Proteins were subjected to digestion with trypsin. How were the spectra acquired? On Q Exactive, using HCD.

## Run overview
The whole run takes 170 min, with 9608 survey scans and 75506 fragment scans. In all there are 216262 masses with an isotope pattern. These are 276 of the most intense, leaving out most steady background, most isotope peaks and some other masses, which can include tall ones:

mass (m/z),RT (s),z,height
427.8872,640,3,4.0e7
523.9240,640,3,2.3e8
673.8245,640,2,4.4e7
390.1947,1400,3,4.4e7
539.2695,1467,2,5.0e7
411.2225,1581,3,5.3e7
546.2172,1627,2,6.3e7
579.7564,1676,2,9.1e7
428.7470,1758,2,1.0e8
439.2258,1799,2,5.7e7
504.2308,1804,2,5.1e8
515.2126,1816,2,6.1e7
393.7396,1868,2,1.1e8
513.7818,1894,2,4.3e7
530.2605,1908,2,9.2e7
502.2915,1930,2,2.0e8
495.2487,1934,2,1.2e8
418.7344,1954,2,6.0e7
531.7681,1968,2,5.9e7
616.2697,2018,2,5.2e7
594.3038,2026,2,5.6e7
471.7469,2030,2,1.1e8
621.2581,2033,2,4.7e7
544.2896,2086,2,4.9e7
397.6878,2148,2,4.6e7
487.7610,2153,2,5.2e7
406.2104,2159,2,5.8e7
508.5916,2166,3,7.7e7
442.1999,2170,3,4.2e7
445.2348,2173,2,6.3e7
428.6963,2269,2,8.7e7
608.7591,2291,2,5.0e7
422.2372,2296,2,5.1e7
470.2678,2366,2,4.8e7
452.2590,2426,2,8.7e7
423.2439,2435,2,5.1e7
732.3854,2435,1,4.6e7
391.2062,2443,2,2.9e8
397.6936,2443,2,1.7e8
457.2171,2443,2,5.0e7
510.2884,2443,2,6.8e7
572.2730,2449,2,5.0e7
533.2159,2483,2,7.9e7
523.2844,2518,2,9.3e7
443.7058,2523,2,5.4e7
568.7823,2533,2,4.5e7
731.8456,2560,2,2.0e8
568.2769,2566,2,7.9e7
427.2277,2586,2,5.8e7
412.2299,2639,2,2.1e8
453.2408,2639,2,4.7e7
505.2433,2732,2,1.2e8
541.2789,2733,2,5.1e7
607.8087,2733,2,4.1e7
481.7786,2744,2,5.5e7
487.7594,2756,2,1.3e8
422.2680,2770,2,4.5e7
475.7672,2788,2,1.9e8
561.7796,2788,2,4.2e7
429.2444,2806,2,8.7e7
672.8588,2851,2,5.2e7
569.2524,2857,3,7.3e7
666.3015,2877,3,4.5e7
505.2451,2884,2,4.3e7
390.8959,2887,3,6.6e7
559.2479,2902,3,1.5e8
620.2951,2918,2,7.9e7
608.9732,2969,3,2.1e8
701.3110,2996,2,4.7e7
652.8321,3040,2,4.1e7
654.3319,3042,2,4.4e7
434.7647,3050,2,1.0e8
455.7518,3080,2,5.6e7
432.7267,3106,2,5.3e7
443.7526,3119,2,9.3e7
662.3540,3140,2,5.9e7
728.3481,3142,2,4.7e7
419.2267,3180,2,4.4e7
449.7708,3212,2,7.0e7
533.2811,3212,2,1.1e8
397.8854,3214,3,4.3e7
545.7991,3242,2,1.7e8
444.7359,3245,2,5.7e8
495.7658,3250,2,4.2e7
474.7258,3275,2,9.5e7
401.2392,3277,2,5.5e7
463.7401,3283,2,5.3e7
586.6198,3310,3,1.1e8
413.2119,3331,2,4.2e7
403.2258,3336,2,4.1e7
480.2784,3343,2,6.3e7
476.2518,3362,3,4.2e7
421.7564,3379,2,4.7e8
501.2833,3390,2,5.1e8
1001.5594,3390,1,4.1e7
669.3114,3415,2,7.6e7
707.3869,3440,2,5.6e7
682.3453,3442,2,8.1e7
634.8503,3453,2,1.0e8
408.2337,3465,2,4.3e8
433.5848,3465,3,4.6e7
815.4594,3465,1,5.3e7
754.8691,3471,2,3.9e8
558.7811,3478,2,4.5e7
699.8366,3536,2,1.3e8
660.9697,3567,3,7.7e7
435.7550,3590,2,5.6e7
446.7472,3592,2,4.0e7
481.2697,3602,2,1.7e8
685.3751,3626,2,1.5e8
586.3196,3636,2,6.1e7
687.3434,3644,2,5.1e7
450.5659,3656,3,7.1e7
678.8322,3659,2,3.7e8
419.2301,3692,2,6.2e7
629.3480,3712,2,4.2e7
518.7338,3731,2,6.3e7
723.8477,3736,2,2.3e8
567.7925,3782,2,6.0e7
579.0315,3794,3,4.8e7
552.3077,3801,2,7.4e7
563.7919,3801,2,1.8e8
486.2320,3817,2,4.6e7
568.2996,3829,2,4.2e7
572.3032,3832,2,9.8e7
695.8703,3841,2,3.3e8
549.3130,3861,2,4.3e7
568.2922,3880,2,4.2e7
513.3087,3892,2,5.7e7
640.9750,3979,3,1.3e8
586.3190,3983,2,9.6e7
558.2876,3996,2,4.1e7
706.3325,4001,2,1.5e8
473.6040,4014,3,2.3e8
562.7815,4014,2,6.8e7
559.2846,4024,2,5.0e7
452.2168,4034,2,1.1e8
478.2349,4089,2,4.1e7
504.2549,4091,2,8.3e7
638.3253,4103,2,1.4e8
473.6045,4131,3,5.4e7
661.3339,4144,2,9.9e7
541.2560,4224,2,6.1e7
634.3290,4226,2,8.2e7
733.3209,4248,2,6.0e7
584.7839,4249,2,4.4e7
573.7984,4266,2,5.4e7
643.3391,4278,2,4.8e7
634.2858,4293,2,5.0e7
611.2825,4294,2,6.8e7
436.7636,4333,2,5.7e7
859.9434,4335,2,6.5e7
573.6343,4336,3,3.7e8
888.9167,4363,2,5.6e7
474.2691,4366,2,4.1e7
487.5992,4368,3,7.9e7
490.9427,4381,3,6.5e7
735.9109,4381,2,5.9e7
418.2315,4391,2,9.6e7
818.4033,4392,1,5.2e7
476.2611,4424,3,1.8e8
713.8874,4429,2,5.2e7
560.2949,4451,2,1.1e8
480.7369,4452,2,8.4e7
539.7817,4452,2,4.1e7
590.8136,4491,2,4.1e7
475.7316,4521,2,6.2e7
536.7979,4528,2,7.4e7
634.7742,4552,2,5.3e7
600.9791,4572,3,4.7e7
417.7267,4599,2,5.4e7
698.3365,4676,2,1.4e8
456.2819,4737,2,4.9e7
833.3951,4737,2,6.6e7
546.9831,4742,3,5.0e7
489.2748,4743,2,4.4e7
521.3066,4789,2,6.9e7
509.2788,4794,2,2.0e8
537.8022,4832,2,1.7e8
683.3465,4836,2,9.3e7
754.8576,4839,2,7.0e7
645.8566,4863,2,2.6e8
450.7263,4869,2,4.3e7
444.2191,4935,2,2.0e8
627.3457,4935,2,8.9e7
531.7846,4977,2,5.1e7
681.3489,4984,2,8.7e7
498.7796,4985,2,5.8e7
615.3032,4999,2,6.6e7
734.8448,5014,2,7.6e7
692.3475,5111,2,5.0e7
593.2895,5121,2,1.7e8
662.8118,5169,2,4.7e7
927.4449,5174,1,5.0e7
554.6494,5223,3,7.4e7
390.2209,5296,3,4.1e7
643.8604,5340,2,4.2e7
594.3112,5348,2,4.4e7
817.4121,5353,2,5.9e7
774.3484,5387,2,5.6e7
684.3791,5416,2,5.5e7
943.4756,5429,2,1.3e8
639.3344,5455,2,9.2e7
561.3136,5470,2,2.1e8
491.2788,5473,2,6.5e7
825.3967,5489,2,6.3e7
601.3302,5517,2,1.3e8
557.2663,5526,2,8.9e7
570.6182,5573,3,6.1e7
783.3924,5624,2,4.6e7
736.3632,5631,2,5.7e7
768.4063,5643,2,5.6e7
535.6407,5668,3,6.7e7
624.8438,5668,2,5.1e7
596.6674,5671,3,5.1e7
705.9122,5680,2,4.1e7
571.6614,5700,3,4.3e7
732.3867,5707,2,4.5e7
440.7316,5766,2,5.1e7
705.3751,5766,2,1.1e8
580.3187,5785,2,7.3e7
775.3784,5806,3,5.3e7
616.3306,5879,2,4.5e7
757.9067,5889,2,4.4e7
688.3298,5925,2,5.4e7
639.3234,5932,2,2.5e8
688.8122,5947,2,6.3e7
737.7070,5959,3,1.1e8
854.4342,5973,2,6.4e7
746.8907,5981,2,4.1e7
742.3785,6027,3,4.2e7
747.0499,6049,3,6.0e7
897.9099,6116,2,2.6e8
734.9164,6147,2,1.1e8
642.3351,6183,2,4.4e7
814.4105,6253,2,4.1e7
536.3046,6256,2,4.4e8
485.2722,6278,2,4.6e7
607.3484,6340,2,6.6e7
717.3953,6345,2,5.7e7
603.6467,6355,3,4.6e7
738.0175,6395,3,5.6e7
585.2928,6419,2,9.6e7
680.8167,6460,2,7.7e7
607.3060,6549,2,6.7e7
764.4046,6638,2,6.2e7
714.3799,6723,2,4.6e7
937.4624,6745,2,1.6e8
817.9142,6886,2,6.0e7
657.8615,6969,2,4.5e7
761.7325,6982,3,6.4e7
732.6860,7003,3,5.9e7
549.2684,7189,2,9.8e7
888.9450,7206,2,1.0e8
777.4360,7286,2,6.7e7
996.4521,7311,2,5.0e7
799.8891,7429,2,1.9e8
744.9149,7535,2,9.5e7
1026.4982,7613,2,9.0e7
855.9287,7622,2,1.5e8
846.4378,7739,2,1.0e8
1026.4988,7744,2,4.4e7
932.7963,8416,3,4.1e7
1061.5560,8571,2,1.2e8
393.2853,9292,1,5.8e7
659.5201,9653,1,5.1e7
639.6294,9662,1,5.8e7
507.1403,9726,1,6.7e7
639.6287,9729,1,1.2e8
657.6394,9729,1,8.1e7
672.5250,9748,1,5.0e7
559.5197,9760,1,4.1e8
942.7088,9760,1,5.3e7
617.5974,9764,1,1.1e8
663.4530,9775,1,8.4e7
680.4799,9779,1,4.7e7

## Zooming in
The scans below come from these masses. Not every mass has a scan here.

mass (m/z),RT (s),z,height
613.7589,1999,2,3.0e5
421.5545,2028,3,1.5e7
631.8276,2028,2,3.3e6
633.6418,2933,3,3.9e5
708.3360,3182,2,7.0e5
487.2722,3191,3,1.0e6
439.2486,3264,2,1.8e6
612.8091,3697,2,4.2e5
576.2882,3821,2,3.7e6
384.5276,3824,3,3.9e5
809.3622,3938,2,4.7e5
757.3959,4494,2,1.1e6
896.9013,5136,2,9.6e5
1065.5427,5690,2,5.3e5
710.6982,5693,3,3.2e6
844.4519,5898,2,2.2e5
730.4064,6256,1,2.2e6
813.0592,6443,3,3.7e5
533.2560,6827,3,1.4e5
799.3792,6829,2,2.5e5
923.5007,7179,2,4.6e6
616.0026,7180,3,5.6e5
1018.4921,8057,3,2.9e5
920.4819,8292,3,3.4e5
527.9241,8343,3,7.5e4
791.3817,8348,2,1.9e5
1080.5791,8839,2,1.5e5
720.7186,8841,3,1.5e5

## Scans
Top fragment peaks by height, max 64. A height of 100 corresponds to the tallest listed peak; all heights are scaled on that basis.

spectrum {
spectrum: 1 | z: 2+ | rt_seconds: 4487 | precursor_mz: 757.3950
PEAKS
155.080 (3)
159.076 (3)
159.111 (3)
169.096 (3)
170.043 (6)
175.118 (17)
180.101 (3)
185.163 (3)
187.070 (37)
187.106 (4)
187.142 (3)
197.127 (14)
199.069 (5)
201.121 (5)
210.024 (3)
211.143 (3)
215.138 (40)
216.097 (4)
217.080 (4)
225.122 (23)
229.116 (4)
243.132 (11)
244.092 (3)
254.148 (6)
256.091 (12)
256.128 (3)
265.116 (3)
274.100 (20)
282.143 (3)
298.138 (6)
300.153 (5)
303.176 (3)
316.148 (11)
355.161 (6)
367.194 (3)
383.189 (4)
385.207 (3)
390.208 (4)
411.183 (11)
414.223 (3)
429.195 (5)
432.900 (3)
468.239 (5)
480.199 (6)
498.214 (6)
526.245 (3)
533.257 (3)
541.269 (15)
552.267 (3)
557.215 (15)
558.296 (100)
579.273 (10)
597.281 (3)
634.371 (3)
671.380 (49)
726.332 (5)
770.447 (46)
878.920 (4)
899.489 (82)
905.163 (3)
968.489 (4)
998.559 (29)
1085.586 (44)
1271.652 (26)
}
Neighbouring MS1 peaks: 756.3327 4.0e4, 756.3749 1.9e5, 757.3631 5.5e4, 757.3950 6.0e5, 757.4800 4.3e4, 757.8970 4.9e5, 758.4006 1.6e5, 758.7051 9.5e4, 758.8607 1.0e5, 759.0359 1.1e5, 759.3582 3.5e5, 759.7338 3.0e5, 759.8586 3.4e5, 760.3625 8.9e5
Best hit: ELGESVEVLPASQR
P(correct): 99%
Matched peaks:
  175.12 y1
  303.18 y2
  390.21 y3
  558.30 y5
  671.38 y6
  770.45 y7
  899.49 y8
  998.56 y9
  1085.59 y10
  1271.65 y12
  243.13 b2
  300.15 b3
  429.20 b4
  541.27 y5-NH3
  225.12 b2-H2O
  282.14 b3-H2O
  411.18 b4-H2O
  498.21 b5-H2O
  597.28 b6-H2O
  726.33 b7-H2O
  215.14 a2
  159.08 AS internal
  159.11 SV-CO internal
  169.10 PA internal
  187.07 GE internal
  187.11 SV internal
  199.07 ES-H2O internal
  201.12 VE-CO internal
  211.14 LP internal
  216.10 SQ internal
  217.08 ES internal
  229.12 VE internal
  256.09 GES-H2O internal
  256.13 PAS internal
  274.10 GES internal
  298.14 ESV-H2O internal
  316.15 ESV internal

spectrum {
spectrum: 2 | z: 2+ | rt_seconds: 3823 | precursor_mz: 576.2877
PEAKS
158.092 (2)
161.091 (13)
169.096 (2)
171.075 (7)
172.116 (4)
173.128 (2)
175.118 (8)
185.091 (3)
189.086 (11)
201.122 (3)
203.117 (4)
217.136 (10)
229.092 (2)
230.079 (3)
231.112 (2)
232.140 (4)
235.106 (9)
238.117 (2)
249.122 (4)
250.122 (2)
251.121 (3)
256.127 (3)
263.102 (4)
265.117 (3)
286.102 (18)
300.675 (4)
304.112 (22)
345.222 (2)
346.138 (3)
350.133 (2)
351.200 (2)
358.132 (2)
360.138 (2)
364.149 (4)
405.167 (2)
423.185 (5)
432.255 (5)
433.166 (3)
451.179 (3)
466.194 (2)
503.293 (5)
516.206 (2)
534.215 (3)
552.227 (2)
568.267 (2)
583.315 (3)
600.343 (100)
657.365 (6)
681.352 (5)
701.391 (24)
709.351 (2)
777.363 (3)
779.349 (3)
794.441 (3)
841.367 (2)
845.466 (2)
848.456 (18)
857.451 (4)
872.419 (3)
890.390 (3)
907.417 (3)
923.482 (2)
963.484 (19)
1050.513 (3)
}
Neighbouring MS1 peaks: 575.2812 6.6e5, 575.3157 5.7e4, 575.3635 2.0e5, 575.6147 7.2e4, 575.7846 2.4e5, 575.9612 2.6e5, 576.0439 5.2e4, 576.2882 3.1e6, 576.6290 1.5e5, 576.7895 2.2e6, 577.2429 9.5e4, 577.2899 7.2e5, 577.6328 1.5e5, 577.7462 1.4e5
Best hit: TSDFTPASIGR
P(correct): 99%
Matched peaks:
  175.12 y1
  232.14 y2
  345.22 y3
  432.26 y4
  503.29 y5
  600.34 y6
  300.68 y6++
  701.39 y7
  351.20 y7++
  848.46 y8
  963.48 y9
  1050.51 y10
  189.09 b2
  304.11 b3
  451.18 b4
  552.23 b5
  158.09 y1-NH3
  583.32 y6-NH3
  171.08 b2-H2O
  286.10 b3-H2O
  433.17 b4-H2O
  534.22 b5-H2O
  161.09 a2
  423.19 a4
  169.10 PA internal
  173.13 SI-CO internal
  201.12 SI internal
  231.11 FT-H2O internal
  235.11 DF-CO internal
  238.12 PAS-H2O internal
  249.12 FT internal
  256.13 PAS internal
  263.10 DF internal
  346.14 DFT-H2O internal
  350.13 SDF internal
  364.15 DFT internal

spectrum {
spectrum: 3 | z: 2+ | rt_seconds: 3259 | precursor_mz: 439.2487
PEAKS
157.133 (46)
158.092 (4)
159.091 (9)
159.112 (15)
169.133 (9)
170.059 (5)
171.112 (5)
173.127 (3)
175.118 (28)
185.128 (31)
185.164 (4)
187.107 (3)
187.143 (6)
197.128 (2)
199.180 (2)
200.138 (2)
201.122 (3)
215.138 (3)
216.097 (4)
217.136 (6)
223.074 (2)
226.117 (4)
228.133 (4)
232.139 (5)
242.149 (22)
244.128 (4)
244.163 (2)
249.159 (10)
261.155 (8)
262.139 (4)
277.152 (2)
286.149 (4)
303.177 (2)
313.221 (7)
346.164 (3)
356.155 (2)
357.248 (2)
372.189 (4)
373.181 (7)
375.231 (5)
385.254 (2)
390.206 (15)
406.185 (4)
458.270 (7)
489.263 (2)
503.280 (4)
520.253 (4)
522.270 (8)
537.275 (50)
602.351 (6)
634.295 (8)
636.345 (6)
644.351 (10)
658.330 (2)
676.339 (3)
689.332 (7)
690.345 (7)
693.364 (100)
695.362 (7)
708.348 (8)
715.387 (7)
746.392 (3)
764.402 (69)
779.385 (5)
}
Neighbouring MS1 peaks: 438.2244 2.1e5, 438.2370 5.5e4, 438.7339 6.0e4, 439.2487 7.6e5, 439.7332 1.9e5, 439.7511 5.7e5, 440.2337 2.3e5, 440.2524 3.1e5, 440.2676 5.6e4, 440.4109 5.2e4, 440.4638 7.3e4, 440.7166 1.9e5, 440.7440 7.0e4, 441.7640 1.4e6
Best hit: IAGVFSQR
P(correct): 99%
Matched peaks:
  175.12 y1
  303.18 y2
  390.21 y3
  537.28 y4
  636.35 y5
  693.36 y6
  764.40 y7
  185.13 b2
  242.15 b3
  158.09 y1-NH3
  286.15 y2-NH3
  373.18 y3-NH3
  520.25 y4-NH3
  676.34 y6-NH3
  746.39 y7-H2O
  157.13 a2
  216.10 SQ internal
  228.13 AGV internal

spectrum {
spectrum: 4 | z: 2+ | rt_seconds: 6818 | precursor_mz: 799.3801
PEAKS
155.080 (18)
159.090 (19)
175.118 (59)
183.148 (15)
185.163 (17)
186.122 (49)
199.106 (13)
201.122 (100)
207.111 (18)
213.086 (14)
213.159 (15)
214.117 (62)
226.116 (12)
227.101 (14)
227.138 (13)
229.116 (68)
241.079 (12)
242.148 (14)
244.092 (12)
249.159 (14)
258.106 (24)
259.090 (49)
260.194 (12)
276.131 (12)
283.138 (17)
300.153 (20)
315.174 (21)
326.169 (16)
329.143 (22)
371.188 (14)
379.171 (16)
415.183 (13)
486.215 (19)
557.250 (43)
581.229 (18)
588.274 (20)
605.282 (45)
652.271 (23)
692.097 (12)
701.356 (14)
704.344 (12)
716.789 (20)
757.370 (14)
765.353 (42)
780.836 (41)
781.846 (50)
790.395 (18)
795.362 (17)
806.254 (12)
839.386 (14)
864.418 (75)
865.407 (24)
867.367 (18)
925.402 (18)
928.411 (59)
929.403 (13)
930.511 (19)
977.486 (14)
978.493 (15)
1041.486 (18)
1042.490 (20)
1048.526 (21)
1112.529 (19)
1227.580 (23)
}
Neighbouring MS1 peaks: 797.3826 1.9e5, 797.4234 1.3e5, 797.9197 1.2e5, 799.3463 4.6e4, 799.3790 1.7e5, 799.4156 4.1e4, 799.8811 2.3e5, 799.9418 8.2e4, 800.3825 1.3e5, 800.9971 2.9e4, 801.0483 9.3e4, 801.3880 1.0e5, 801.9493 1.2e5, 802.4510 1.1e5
Best hit: DIADAAIYLASDM(ox)GR
P(correct): 99%
Matched peaks:
  175.12 y1
  379.17 y3
  581.23 y5
  652.27 y6
  765.35 y7
  928.41 y8
  1041.49 y9
  1112.53 y10
  229.12 b2
  300.15 b3
  415.18 b4
  486.22 b5
  557.25 b6
  315.17 y3-CH4SO
  701.36 y7-CH4SO
  864.42 y8-CH4SO
  1048.53 y10-CH4SO
  201.12 a2
  258.11 ADA internal
  329.14 ADAA internal
  371.19 IADA internal
  1042.49 y9 iso1

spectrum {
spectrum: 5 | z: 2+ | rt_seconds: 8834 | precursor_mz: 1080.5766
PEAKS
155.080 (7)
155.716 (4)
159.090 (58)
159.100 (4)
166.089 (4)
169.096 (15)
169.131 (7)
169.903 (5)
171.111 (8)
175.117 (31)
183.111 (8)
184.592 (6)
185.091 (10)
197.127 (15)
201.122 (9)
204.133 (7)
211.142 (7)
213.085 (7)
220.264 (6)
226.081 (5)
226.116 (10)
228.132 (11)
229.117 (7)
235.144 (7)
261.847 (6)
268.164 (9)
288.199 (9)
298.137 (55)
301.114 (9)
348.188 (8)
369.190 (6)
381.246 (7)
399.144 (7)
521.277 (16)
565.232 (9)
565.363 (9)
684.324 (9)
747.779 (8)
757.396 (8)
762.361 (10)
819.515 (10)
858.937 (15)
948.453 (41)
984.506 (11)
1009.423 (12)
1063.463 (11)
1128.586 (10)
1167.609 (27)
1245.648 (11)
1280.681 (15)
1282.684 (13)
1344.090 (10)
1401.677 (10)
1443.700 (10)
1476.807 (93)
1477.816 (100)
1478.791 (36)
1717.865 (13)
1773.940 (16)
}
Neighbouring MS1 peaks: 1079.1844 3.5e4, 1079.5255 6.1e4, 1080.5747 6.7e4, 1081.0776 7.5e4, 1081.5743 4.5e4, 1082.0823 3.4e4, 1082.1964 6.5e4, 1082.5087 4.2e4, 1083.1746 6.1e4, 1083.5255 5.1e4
Best hit: VTWPAEPVIALAYLDQFAR
P(correct): 90%
Matched peaks:
  175.12 y1
  521.28 y4
  1167.61 y10
  1280.68 y11
  1476.81 y13
  1773.94 y16
  201.12 b2
  684.32 b6
  183.11 b2-H2O
  369.19 b3-H2O
  298.14 PAE internal
  348.19 LAY internal
  381.25 PVIA internal
  565.36 PVIALA internal
  159.09 imm W
  1477.82 y13 iso1

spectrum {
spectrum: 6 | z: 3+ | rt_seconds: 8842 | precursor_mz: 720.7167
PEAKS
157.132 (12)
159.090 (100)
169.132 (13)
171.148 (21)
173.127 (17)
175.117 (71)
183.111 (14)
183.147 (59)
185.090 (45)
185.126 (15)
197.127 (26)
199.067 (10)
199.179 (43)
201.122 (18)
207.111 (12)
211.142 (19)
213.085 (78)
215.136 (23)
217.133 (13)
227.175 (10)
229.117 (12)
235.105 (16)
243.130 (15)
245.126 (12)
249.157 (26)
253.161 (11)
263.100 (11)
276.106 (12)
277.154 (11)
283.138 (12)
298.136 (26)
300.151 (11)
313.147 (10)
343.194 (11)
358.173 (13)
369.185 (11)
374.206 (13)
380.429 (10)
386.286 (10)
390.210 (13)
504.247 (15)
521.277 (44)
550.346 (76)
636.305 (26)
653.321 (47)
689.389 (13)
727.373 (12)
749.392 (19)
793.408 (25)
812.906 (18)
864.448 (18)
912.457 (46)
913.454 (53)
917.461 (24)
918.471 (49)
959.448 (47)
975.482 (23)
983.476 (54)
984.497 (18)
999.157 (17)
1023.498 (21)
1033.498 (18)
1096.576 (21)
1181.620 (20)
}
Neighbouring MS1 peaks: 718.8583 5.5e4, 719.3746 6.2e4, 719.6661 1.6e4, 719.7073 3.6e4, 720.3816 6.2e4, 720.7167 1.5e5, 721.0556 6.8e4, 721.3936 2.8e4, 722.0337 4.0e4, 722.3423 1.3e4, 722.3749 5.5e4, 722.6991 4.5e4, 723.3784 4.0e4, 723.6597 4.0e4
The same neutral mass as scan 5, at another charge and at about the same time. The peaks in common include scan 5's b2, y1 and y4.
Best hit: VTWPAEPVIALAYLDQFAR
P(correct): 90%
Matched peaks:
  175.12 y1
  521.28 y4
  636.31 y5
  749.39 y6
  912.46 y7
  983.48 y8
  1096.58 y9
  201.12 b2
  504.25 y4-NH3
  183.11 b2-H2O
  369.19 b3-H2O
  173.13 a2
  298.14 PAE internal
  159.09 imm W
  913.45 y7 iso1

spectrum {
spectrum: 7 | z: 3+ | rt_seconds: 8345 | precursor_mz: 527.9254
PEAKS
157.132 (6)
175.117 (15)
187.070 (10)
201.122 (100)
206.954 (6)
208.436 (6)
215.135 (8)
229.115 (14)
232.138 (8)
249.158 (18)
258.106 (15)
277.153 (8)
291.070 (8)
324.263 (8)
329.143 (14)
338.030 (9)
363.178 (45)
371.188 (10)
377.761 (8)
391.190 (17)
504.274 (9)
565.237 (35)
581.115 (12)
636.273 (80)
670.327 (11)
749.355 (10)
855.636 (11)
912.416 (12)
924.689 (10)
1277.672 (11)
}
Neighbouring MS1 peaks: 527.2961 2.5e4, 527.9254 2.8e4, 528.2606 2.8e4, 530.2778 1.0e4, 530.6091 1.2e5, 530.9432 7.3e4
Relative to scan 4, the neutral mass is about 15.99 Da lighter. Recurring here: that scan's b2 and y1. Moved by the same mass: that scan's y3 to 363.18, y5 to 565.24, y6 to 636.27, y7 to 749.36, y8 to 912.42.
Best hit: DIADAAIYLASDMGR
P(correct): 99%
Matched peaks:
  175.12 y1
  232.14 y2
  363.18 y3
  565.24 y5
  636.27 y6
  749.36 y7
  912.42 y8
  229.12 b2
  201.12 a2
  187.07 AD internal
  249.16 IY-CO internal
  258.11 ADA internal
  277.15 IY internal
  329.14 ADAA internal
  371.19 IADA internal

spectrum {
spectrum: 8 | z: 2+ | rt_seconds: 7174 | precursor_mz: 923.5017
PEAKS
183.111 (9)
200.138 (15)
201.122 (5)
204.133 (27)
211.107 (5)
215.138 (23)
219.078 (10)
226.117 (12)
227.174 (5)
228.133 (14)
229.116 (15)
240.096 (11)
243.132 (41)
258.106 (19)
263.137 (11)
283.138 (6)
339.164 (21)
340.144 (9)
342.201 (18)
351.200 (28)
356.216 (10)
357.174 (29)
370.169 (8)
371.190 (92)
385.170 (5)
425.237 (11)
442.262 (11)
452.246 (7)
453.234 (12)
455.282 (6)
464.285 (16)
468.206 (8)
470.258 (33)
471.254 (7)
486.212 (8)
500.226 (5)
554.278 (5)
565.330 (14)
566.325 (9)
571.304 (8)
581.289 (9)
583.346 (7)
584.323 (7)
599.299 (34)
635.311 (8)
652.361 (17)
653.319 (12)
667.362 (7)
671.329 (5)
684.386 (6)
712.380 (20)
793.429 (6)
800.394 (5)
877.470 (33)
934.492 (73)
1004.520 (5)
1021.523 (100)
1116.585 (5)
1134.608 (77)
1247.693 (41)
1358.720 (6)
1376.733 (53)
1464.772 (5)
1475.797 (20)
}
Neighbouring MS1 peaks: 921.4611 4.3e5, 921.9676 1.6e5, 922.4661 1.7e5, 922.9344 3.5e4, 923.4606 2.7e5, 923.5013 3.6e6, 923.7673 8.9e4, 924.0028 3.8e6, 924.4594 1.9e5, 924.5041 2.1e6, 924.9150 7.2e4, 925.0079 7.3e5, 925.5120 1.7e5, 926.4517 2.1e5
Best hit: LEQVEILSGPQSTLFGK
P(correct): 99%
Matched peaks:
  204.13 y2
  351.20 y3
  464.29 y4
  565.33 y5
  652.36 y6
  877.47 y8
  934.49 y9
  1021.52 y10
  1134.61 y11
  1247.69 y12
  1376.73 y13
  1475.80 y14
  243.13 b2
  371.19 b3
  470.26 b4
  599.30 b5
  712.38 b6
  1358.72 y13-H2O
  793.43 y15-H2O++
  452.25 b4-H2O
  453.23 b4-NH3
  581.29 b5-H2O
  215.14 a2
  442.26 a4
  571.30 a5
  684.39 a6
  183.11 LS-H2O internal
  200.14 QV-CO internal
  201.12 LS internal
  211.11 VE-H2O internal
  226.12 PQ internal
  227.17 IL internal
  228.13 QV internal
  229.12 VE internal
  240.10 EQ-H2O internal
  258.11 EQ internal
  283.14 GPQ internal
  339.16 EQV-H2O internal
  342.20 VEI internal
  356.22 EIL internal
  357.17 EQV internal
  370.17 SGPQ internal
  455.28 VEIL internal
  486.21 EQVE internal

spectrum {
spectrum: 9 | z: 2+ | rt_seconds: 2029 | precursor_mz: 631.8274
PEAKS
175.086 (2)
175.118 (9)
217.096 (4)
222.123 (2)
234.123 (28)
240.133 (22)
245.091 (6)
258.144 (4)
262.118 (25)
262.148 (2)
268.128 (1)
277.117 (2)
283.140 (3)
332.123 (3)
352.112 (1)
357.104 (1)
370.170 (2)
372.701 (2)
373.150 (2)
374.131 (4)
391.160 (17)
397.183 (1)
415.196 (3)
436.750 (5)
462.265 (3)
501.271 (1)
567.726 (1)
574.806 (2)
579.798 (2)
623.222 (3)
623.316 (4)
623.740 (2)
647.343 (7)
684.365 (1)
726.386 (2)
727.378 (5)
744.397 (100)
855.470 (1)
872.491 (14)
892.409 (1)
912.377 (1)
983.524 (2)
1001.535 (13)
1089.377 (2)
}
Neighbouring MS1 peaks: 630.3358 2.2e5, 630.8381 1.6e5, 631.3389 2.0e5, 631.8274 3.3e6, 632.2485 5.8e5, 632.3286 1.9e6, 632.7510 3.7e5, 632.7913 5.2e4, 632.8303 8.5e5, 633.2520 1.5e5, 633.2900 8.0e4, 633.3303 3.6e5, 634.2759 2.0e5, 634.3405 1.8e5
Best hit: NFEKPGQSISR
P(correct): 99%
Matched peaks:
  175.12 y1
  262.15 y2
  462.27 y4
  647.34 y6
  744.40 y7
  372.70 y7++
  872.49 y8
  436.75 y8++
  1001.54 y9
  501.27 y9++
  574.81 y10++
  262.12 b2
  391.16 b3
  726.39 y7-H2O
  727.38 y7-NH3
  855.47 y8-NH3
  983.52 y9-H2O
  245.09 b2-NH3
  373.15 b3-H2O
  374.13 b3-NH3
  234.12 a2
  623.32 precursor-NH3++
  240.13 EK-H2O internal
  258.14 EK internal
  277.12 FE internal
  283.14 PGQ internal
  370.17 PGQS internal

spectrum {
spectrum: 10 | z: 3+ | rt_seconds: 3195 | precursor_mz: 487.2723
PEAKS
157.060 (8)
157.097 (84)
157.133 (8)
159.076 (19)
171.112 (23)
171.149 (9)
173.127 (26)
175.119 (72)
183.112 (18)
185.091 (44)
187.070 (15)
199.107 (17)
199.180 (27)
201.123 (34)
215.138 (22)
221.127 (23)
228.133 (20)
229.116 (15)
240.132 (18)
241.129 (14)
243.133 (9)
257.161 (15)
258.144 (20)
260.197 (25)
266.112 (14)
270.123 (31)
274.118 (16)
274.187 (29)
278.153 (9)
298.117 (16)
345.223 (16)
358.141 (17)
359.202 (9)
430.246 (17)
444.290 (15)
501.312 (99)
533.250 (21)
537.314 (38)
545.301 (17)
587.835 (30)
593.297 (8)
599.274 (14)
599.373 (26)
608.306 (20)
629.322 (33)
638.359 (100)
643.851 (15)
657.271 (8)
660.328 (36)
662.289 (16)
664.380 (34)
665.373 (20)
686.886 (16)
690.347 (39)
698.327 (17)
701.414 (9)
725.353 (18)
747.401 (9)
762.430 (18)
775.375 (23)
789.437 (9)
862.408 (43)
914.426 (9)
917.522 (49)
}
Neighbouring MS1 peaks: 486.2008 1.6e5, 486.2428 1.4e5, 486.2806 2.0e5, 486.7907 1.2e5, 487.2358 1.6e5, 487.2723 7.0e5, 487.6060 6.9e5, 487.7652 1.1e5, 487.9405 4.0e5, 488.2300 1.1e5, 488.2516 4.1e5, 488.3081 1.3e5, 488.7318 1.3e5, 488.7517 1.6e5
Best hit: SPTTRPGVYGGIVR
P(correct): 99%
Matched peaks:
  175.12 y1
  274.19 y2
  444.29 y4
  501.31 y5
  664.38 y6
  917.52 y9
  537.31 y10++
  587.84 y11++
  638.36 y12++
  686.89 y13++
  185.09 b2
  257.16 y2-NH3
  157.10 a2
  258.14 a3
  171.11 GI internal
  199.11 PT internal
  228.13 GGI internal
  359.20 TTR internal

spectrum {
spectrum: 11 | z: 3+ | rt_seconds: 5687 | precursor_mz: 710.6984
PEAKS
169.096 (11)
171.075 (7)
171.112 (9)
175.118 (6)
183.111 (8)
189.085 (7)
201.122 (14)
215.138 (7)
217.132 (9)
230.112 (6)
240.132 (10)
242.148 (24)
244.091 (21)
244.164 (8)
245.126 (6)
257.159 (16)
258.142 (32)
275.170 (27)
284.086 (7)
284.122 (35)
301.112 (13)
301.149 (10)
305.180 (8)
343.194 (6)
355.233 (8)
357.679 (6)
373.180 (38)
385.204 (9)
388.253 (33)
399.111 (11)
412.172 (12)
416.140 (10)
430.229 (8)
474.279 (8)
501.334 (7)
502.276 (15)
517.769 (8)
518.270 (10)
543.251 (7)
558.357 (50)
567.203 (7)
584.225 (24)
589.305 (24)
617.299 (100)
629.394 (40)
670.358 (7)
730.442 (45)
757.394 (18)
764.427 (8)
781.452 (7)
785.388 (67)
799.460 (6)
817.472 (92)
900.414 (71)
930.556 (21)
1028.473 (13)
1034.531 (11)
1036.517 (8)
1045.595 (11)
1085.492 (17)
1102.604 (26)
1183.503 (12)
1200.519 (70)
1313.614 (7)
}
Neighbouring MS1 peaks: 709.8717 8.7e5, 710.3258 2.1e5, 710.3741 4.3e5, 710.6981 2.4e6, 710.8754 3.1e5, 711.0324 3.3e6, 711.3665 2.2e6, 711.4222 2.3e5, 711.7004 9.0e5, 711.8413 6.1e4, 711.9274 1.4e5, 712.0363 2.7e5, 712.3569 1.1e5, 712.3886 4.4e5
Best hit: DTRPFPADQGDLSTAGLLQK
P(correct): 99%
Matched peaks:
  275.17 y2
  388.25 y3
  501.33 y4
  558.36 y5
  629.39 y6
  730.44 y7
  817.47 y8
  930.56 y9
  1102.60 y11
  757.39 y15++
  373.18 b3
  617.30 b5
  357.68 b6++
  785.39 b7
  900.41 b8
  1028.47 b9
  1085.49 b10
  543.25 b10++
  1200.52 b11
  1313.61 b12
  257.16 y2-H2O
  258.14 y2-NH3
  799.46 y8-H2O
  1183.50 b11-NH3
  189.09 a2
  589.31 a5
  169.10 PA internal
  171.11 GL internal
  183.11 LS-H2O internal
  201.12 LS internal
  217.13 PF-CO internal
  230.11 TAG internal
  242.15 LQ internal
  244.09 DQ internal
  245.13 PF internal
  284.12 PAD internal
  301.11 DQG internal
  343.19 TAGL internal
  355.23 LLQ internal
  416.14 DQGD internal
  502.28 TRPF internal
  584.23 PADQGD internal

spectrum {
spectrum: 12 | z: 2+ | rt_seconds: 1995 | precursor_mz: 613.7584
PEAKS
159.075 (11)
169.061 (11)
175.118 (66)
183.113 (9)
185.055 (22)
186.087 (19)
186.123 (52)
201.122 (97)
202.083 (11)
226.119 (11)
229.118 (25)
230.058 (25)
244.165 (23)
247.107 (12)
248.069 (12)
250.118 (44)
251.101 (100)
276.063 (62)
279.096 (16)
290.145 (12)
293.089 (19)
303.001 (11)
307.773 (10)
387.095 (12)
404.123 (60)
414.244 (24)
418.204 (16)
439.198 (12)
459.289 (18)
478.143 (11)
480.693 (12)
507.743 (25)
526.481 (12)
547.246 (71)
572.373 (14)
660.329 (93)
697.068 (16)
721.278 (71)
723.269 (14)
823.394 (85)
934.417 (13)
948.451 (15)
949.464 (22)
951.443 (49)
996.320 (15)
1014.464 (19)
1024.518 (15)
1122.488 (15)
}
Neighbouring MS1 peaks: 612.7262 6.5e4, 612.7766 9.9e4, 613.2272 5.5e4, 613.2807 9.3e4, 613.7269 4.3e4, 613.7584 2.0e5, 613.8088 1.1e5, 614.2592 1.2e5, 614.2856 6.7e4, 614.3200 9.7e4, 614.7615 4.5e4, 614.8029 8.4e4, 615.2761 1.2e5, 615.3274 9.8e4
Best hit: C(cam)DQYIEQDR
P(correct): 99%
Matched peaks:
  175.12 y1
  290.15 y2
  418.20 y3
  547.25 y4
  660.33 y5
  823.39 y6
  951.44 y7
  276.06 b2
  404.12 b3
  934.42 y7-NH3
  387.10 b3-NH3
  248.07 a2

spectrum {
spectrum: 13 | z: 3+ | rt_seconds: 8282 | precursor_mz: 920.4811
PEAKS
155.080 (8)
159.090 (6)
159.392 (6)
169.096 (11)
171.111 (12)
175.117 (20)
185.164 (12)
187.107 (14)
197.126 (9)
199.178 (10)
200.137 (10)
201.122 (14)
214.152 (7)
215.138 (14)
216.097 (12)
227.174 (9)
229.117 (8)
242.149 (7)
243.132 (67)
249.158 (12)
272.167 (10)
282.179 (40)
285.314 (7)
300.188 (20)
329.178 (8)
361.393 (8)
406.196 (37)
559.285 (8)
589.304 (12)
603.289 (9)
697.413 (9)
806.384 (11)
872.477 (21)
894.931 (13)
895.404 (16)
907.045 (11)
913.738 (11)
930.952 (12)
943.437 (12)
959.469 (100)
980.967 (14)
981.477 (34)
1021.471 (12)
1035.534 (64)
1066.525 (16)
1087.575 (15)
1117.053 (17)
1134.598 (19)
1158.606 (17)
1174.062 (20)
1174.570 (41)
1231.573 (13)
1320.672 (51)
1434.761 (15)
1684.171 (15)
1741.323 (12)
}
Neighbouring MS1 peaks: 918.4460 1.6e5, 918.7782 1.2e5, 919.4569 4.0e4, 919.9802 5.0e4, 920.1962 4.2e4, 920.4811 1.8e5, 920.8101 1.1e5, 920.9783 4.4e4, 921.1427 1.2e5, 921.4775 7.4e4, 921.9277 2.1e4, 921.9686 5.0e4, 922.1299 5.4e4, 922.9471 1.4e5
Best hit: VSIIDTGLTAWESEVAKPTGATELDR
P(correct): 90%
Matched peaks:
  175.12 y1
  959.47 y9
  1158.61 y11
  894.93 y16++
  980.97 y18++
  1174.06 y22++
  187.11 b2
  300.19 b3
  169.10 b2-H2O
  282.18 b3-H2O
  159.09 imm W
  1174.57 y22++ iso1

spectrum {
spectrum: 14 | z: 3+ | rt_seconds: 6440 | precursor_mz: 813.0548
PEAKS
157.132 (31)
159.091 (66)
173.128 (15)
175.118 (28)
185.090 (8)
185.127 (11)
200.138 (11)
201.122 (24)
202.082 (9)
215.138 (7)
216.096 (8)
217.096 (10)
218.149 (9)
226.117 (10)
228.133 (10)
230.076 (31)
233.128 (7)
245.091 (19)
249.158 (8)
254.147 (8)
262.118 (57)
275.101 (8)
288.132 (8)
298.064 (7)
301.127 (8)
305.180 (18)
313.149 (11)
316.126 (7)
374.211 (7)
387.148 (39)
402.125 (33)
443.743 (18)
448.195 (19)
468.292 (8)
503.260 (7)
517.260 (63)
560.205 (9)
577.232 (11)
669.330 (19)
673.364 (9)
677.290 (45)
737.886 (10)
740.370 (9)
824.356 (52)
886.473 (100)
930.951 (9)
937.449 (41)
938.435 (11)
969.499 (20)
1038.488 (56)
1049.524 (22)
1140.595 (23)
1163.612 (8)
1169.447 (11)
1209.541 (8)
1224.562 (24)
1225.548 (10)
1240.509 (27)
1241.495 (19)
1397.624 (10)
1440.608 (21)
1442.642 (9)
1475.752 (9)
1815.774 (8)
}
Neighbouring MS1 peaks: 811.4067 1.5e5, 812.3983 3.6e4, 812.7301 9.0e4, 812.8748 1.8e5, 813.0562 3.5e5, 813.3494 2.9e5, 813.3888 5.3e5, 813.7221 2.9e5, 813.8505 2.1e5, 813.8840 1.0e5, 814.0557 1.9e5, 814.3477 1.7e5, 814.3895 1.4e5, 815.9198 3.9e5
Best hit: EYGLPVSDGYAVDTPQAAVEAAGR selected as M+1
P(correct): 55%
Also possible: EYGLPVSDGYAVDTPQ(deam)AAVEAAGR - 5%
Deamidation and a 13C precursor both add about 1 Da.
Matched peaks (top candidate):
  175.12 y1
  374.21 y4
  503.26 y5
  673.36 y7
  969.50 y10
  669.33 y14-H2O++
  275.10 b2-H2O

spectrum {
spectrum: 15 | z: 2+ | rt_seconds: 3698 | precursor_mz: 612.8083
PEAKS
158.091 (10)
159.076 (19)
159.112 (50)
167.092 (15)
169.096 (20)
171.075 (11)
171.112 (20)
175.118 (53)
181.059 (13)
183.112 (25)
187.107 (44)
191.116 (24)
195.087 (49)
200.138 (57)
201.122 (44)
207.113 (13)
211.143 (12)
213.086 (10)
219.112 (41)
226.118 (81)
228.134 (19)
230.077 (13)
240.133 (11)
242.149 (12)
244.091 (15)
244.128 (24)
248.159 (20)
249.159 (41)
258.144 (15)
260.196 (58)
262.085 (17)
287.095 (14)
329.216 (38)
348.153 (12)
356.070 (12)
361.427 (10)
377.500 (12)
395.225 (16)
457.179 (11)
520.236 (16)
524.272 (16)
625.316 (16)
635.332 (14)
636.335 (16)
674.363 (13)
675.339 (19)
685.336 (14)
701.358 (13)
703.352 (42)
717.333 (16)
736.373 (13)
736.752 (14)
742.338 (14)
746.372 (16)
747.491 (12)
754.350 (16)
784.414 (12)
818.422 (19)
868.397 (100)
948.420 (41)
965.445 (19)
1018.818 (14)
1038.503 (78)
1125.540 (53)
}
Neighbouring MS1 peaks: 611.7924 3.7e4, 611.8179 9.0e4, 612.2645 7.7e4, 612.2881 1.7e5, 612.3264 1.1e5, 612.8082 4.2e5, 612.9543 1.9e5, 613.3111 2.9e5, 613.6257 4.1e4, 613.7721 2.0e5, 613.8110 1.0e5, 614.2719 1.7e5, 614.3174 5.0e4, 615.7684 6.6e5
Best hit: VSGINETEFTK
P(correct): 99%
Matched peaks:
  248.16 y2
  395.23 y3
  524.27 y4
  625.32 y5
  754.35 y6
  868.40 y7
  1038.50 y9
  1125.54 y10
  187.11 b2
  244.13 b3
  169.10 b2-H2O
  226.12 b3-H2O
  159.11 a2
  240.13 SGI-H2O internal
  258.14 SGI internal

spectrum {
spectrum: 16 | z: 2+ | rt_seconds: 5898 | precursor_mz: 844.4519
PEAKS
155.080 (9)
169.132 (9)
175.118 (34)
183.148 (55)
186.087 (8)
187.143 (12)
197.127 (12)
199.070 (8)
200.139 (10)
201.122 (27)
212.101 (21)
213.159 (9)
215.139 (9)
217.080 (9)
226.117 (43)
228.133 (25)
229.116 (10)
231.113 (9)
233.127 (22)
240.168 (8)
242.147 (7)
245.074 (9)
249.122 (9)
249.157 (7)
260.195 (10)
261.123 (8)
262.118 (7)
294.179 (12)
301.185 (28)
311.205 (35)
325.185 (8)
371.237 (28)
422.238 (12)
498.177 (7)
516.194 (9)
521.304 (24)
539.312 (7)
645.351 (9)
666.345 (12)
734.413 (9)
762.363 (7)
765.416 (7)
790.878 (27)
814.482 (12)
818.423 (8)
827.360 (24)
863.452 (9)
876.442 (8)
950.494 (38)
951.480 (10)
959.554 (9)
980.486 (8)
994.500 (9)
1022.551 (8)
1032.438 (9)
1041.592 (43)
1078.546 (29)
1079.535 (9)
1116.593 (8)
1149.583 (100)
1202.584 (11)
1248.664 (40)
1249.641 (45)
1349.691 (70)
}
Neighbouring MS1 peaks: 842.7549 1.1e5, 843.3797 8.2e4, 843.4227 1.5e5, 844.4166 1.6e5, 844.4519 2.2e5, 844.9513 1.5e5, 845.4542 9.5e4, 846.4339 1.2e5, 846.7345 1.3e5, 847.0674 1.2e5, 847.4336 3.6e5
Best hit: AGPITVAQSESYLPVR
P(correct): 99%
Matched peaks:
  175.12 y1
  371.24 y3
  734.41 y6
  863.45 y7
  950.49 y8
  1078.55 y9
  1149.58 y10
  1248.66 y11
  1349.69 y12
  226.12 b3
  539.31 b6
  666.35 y12-H2O++
  422.24 b5-H2O
  521.30 b6-H2O

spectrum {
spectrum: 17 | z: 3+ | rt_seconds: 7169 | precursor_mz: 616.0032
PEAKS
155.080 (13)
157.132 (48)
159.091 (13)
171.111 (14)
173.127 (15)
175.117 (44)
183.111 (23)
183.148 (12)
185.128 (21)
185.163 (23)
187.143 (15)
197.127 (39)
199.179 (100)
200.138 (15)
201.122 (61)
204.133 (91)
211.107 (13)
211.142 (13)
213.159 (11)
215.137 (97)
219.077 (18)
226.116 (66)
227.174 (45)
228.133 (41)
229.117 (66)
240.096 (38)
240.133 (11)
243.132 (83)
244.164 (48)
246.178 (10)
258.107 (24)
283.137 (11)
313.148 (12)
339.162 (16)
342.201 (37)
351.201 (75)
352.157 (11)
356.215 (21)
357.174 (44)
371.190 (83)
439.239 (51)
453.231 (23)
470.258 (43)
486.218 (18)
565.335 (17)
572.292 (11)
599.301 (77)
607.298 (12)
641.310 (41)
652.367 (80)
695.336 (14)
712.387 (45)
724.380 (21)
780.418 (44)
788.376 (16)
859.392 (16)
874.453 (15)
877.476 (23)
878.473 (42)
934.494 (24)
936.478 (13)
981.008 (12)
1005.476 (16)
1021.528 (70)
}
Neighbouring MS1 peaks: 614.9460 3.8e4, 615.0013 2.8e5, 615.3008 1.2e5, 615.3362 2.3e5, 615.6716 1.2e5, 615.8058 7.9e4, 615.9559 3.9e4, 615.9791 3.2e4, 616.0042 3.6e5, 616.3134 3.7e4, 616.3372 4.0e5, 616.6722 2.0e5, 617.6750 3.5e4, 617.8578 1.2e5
Same neutral mass as scan 8, at another charge and at about the same time. The peaks in common include that scan's b6, y2, y3, y5, y6, y8, y9 and y10.
Best hit: LEQVEILSGPQSTLFGK
P(correct): 99%
Matched peaks:
  204.13 y2
  351.20 y3
  565.34 y5
  652.37 y6
  780.42 y7
  877.48 y8
  439.24 y8++
  934.49 y9
  1021.53 y10
  243.13 b2
  371.19 b3
  470.26 b4
  599.30 b5
  712.39 b6
  453.23 b4-NH3
  215.14 a2
  155.08 GP internal
  173.13 LS-CO internal
  183.11 LS-H2O internal
  199.18 IL-CO internal
  200.14 QV-CO internal
  201.12 LS internal
  211.11 VE-H2O internal
  226.12 PQ internal
  227.17 IL internal
  228.13 QV internal
  229.12 VE internal
  240.10 EQ-H2O internal
  258.11 EQ internal
  283.14 GPQ internal
  313.15 PQS internal
  339.16 EQV-H2O internal
  342.20 VEI internal
  356.22 EIL internal
  357.17 EQV internal
  486.22 EQVE internal

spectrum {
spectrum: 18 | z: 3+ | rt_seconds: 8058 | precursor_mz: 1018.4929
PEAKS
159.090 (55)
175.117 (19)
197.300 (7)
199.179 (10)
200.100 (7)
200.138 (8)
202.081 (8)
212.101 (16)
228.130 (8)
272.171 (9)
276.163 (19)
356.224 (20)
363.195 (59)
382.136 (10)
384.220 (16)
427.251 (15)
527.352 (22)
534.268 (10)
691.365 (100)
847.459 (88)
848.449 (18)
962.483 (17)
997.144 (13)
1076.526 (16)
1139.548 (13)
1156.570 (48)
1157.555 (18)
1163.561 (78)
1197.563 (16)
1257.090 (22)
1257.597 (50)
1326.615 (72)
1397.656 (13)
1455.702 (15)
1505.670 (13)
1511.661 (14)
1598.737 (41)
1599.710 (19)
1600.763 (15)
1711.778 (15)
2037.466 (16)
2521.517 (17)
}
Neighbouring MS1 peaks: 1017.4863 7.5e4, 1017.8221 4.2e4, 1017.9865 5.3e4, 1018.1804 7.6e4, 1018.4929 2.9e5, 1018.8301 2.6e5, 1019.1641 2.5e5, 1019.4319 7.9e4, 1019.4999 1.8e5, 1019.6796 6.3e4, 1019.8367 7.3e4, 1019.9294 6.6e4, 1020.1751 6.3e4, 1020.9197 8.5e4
Best hit: GGVGLFSGGNPNVWISNAYSNDGVTNISTR
P(correct): 90%
Matched peaks:
  175.12 y1
  276.16 y2
  363.20 y3
  691.37 y6
  847.46 y8
  962.48 y9
  1076.53 y10
  1163.56 y11
  1326.62 y12
  1397.66 y13
  1598.74 y15
  384.22 b5
  1156.57 b13
  1455.70 b15
  1139.55 b13-NH3
  356.22 a5
  200.14 NI-CO internal
  202.08 SN internal
  212.10 NP internal
  228.13 NI internal
  159.09 imm W

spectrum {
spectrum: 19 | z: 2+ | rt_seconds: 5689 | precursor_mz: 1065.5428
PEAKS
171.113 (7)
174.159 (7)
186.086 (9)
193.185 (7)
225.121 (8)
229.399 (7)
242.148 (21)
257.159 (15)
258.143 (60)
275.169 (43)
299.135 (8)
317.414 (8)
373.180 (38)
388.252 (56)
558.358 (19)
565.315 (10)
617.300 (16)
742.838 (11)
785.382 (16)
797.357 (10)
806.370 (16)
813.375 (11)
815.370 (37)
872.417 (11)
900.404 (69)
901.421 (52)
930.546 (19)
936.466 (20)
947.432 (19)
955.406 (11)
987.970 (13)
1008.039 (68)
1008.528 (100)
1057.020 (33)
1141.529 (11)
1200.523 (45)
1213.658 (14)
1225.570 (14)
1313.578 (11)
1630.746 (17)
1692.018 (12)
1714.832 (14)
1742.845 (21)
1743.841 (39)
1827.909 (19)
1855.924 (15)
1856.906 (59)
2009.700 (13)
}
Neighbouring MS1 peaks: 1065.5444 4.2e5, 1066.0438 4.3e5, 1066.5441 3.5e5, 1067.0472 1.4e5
Same neutral mass as scan 11, in a different charge state and at about the same time. The peaks in common include scan 11's b5, b7, b8, b11, y2, y3, y5 and y9.
Best hit: DTRPFPADQGDLSTAGLLQK
P(correct): 99%
Matched peaks:
  275.17 y2
  388.25 y3
  558.36 y5
  930.55 y9
  1008.04 y19++
  373.18 b3
  617.30 b5
  785.38 b7
  900.40 b8
  1200.52 b11
  1313.58 b12
  815.37 b16++
  1742.85 b17
  1855.92 b18
  257.16 y2-H2O
  258.14 y2-NH3
  1213.66 y12-NH3
  742.84 b14-NH3++
  806.37 b16-H2O++
  872.42 a8
  1714.83 a17
  1827.91 a18
  1057.02 precursor-NH3++
  171.11 GL internal
  186.09 QG internal
  242.15 LQ internal
  1743.84 b17 iso1

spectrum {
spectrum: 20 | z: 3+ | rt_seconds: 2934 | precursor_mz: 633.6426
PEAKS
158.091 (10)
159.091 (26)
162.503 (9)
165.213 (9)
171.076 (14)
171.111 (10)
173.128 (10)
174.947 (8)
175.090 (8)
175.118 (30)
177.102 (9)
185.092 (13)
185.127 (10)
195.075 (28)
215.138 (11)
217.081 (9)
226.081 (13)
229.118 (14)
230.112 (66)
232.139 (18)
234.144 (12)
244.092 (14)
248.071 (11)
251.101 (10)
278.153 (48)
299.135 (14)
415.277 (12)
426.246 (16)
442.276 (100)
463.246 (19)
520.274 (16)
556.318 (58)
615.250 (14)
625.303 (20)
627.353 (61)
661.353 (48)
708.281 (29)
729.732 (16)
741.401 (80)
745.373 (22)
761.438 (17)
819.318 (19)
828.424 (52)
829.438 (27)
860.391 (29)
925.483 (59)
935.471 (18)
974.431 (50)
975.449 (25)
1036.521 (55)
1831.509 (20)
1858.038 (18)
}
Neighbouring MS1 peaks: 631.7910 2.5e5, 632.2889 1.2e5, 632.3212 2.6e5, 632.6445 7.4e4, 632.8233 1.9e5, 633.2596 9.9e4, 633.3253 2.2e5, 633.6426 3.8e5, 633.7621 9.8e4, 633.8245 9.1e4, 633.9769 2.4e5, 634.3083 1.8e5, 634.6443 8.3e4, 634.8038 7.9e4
Best hit: KQM(ox)NNIDNPSNANPLGR
P(correct): 99%
Matched peaks:
  175.12 y1
  232.14 y2
  442.28 y4
  556.32 y5
  627.35 y6
  741.40 y7
  828.42 y8
  925.48 y9
  463.25 y9++
  520.27 y10++
  745.37 b6
  860.39 b7
  974.43 b8
  158.09 y1-NH3
  615.25 b5-NH3
  171.11 LG internal
  185.09 PS internal
  229.12 ID internal
  299.14 NPS internal

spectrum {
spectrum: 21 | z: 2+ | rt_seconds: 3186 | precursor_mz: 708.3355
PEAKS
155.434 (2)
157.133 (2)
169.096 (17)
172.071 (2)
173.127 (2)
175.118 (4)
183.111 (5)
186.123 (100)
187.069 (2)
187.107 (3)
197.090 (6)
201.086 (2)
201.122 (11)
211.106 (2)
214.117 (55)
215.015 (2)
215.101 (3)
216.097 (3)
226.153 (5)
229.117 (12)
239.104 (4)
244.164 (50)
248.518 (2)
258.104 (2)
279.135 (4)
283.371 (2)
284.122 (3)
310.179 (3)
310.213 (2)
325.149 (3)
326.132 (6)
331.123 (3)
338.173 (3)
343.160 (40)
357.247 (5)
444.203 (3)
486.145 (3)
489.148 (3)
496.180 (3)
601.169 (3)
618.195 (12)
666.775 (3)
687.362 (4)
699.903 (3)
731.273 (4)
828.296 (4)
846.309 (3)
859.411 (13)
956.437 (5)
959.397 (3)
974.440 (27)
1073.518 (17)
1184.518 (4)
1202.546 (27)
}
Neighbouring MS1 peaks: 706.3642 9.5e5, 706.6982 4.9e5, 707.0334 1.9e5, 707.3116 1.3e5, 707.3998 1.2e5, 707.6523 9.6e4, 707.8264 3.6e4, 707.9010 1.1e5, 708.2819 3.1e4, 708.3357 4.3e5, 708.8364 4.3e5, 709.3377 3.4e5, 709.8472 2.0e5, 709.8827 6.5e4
Best hit: NVEVDGDSNEIPK
P(correct): 99%
Matched peaks:
  244.16 y2
  357.25 y3
  687.36 y6
  859.41 y8
  974.44 y9
  1202.55 y11
  214.12 b2
  343.16 b3
  226.15 y2-H2O
  197.09 b2-NH3
  325.15 b3-H2O
  326.13 b3-NH3
  186.12 a2
  187.11 VD-CO internal
  201.12 VE-CO internal
  211.11 VE-H2O internal
  215.10 VD internal
  229.12 VE internal
  331.12 SNE internal
  444.20 SNEI internal

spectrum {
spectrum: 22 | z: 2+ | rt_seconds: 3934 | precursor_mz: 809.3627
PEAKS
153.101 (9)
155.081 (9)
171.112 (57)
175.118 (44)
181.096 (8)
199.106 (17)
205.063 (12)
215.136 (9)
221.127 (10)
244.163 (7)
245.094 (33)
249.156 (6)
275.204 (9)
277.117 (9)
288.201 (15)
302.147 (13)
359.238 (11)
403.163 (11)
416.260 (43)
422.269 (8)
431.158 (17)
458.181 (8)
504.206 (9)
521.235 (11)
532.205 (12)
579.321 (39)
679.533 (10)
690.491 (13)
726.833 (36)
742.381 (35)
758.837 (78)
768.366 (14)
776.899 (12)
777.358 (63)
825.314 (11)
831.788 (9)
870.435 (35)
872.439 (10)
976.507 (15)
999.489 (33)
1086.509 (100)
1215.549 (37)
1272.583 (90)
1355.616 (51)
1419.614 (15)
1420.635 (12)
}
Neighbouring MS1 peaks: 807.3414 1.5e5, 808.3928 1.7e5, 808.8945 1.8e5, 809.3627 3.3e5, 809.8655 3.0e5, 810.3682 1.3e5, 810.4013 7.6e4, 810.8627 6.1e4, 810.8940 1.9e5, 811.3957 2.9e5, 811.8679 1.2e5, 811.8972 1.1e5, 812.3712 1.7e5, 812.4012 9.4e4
Best hit: TPM(ox)GESEQYYGALR
P(correct): 99%
Matched peaks:
  175.12 y1
  288.20 y2
  359.24 y3
  416.26 y4
  579.32 y5
  742.38 y6
  870.44 y7
  999.49 y8
  1086.51 y9
  1215.55 y10
  1272.58 y11
  1419.61 y12
  758.84 y13++
  199.11 b2
  403.16 b4
  532.21 b5
  1355.62 y12-CH4SO
  726.83 y13-CH4SO++
  181.10 b2-H2O
  171.11 a2
  504.21 a5
  777.36 precursor-CH4SO++
  205.06 M(ox)G internal
  245.09 PM(ox) internal
  431.16 PM(ox)GE internal

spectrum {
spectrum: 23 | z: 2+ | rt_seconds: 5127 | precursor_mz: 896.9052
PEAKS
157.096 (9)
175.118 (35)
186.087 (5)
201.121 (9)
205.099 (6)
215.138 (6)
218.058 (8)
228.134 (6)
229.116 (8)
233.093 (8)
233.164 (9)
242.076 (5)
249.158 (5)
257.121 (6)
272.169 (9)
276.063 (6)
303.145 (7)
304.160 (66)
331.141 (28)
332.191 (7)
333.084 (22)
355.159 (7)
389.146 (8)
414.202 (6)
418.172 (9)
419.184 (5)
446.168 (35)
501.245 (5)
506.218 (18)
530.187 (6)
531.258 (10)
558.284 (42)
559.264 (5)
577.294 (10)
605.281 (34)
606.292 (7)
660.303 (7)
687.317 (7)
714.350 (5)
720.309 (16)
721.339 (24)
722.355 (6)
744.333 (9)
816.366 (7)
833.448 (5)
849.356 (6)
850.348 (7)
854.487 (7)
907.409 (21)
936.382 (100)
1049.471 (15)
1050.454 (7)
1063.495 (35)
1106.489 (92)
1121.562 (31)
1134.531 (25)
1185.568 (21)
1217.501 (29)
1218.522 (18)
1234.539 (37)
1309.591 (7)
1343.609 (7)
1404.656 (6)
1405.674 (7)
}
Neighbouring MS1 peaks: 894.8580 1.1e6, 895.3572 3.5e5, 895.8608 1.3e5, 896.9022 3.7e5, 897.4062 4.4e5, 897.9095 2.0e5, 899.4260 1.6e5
Best hit: IDC(cam)GLQGISEDVSDER
P(correct): 99%
Matched peaks:
  175.12 y1
  304.16 y2
  419.18 y3
  506.22 y4
  605.28 y5
  720.31 y6
  849.36 y7
  936.38 y8
  1049.47 y9
  1106.49 y10
  1234.54 y11
  1404.66 y13
  229.12 b2
  389.15 b3
  446.17 b4
  687.32 b6
  744.33 b7
  1217.50 y11-NH3
  201.12 a2
  418.17 a4
  186.09 QG internal
  218.06 C(cam)G internal
  276.06 DC(cam) internal
  331.14 C(cam)GL internal
  333.08 DC(cam)G internal

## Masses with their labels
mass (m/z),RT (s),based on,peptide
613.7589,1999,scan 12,C(cam)DQYIEQDR
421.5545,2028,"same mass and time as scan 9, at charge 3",NFEKPGQSISR
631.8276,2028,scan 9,NFEKPGQSISR
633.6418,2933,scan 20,KQM(ox)NNIDNPSNANPLGR
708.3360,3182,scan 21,NVEVDGDSNEIPK
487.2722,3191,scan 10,SPTTRPGVYGGIVR
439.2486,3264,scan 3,IAGVFSQR
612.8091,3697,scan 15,VSGINETEFTK
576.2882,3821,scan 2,TSDFTPASIGR
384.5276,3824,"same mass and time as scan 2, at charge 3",TSDFTPASIGR
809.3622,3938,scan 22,TPM(ox)GESEQYYGALR
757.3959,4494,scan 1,ELGESVEVLPASQR
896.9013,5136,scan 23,IDC(cam)GLQGISEDVSDER
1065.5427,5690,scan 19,DTRPFPADQGDLSTAGLLQK
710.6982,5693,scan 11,DTRPFPADQGDLSTAGLLQK
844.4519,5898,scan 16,AGPITVAQSESYLPVR
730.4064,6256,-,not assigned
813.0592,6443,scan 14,EYGLPVSDGYAVDTPQAAVEAAGR selected as M+1 (uncertain)
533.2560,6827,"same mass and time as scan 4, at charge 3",DIADAAIYLASDM(ox)GR
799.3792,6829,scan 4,DIADAAIYLASDM(ox)GR
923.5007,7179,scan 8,LEQVEILSGPQSTLFGK
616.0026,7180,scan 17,LEQVEILSGPQSTLFGK
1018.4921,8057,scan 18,GGVGLFSGGNPNVWISNAYSNDGVTNISTR
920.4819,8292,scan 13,VSIIDTGLTAWESEVAKPTGATELDR
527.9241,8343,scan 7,DIADAAIYLASDMGR
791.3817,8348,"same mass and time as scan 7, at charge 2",DIADAAIYLASDMGR
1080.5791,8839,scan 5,VTWPAEPVIALAYLDQFAR
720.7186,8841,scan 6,VTWPAEPVIALAYLDQFAR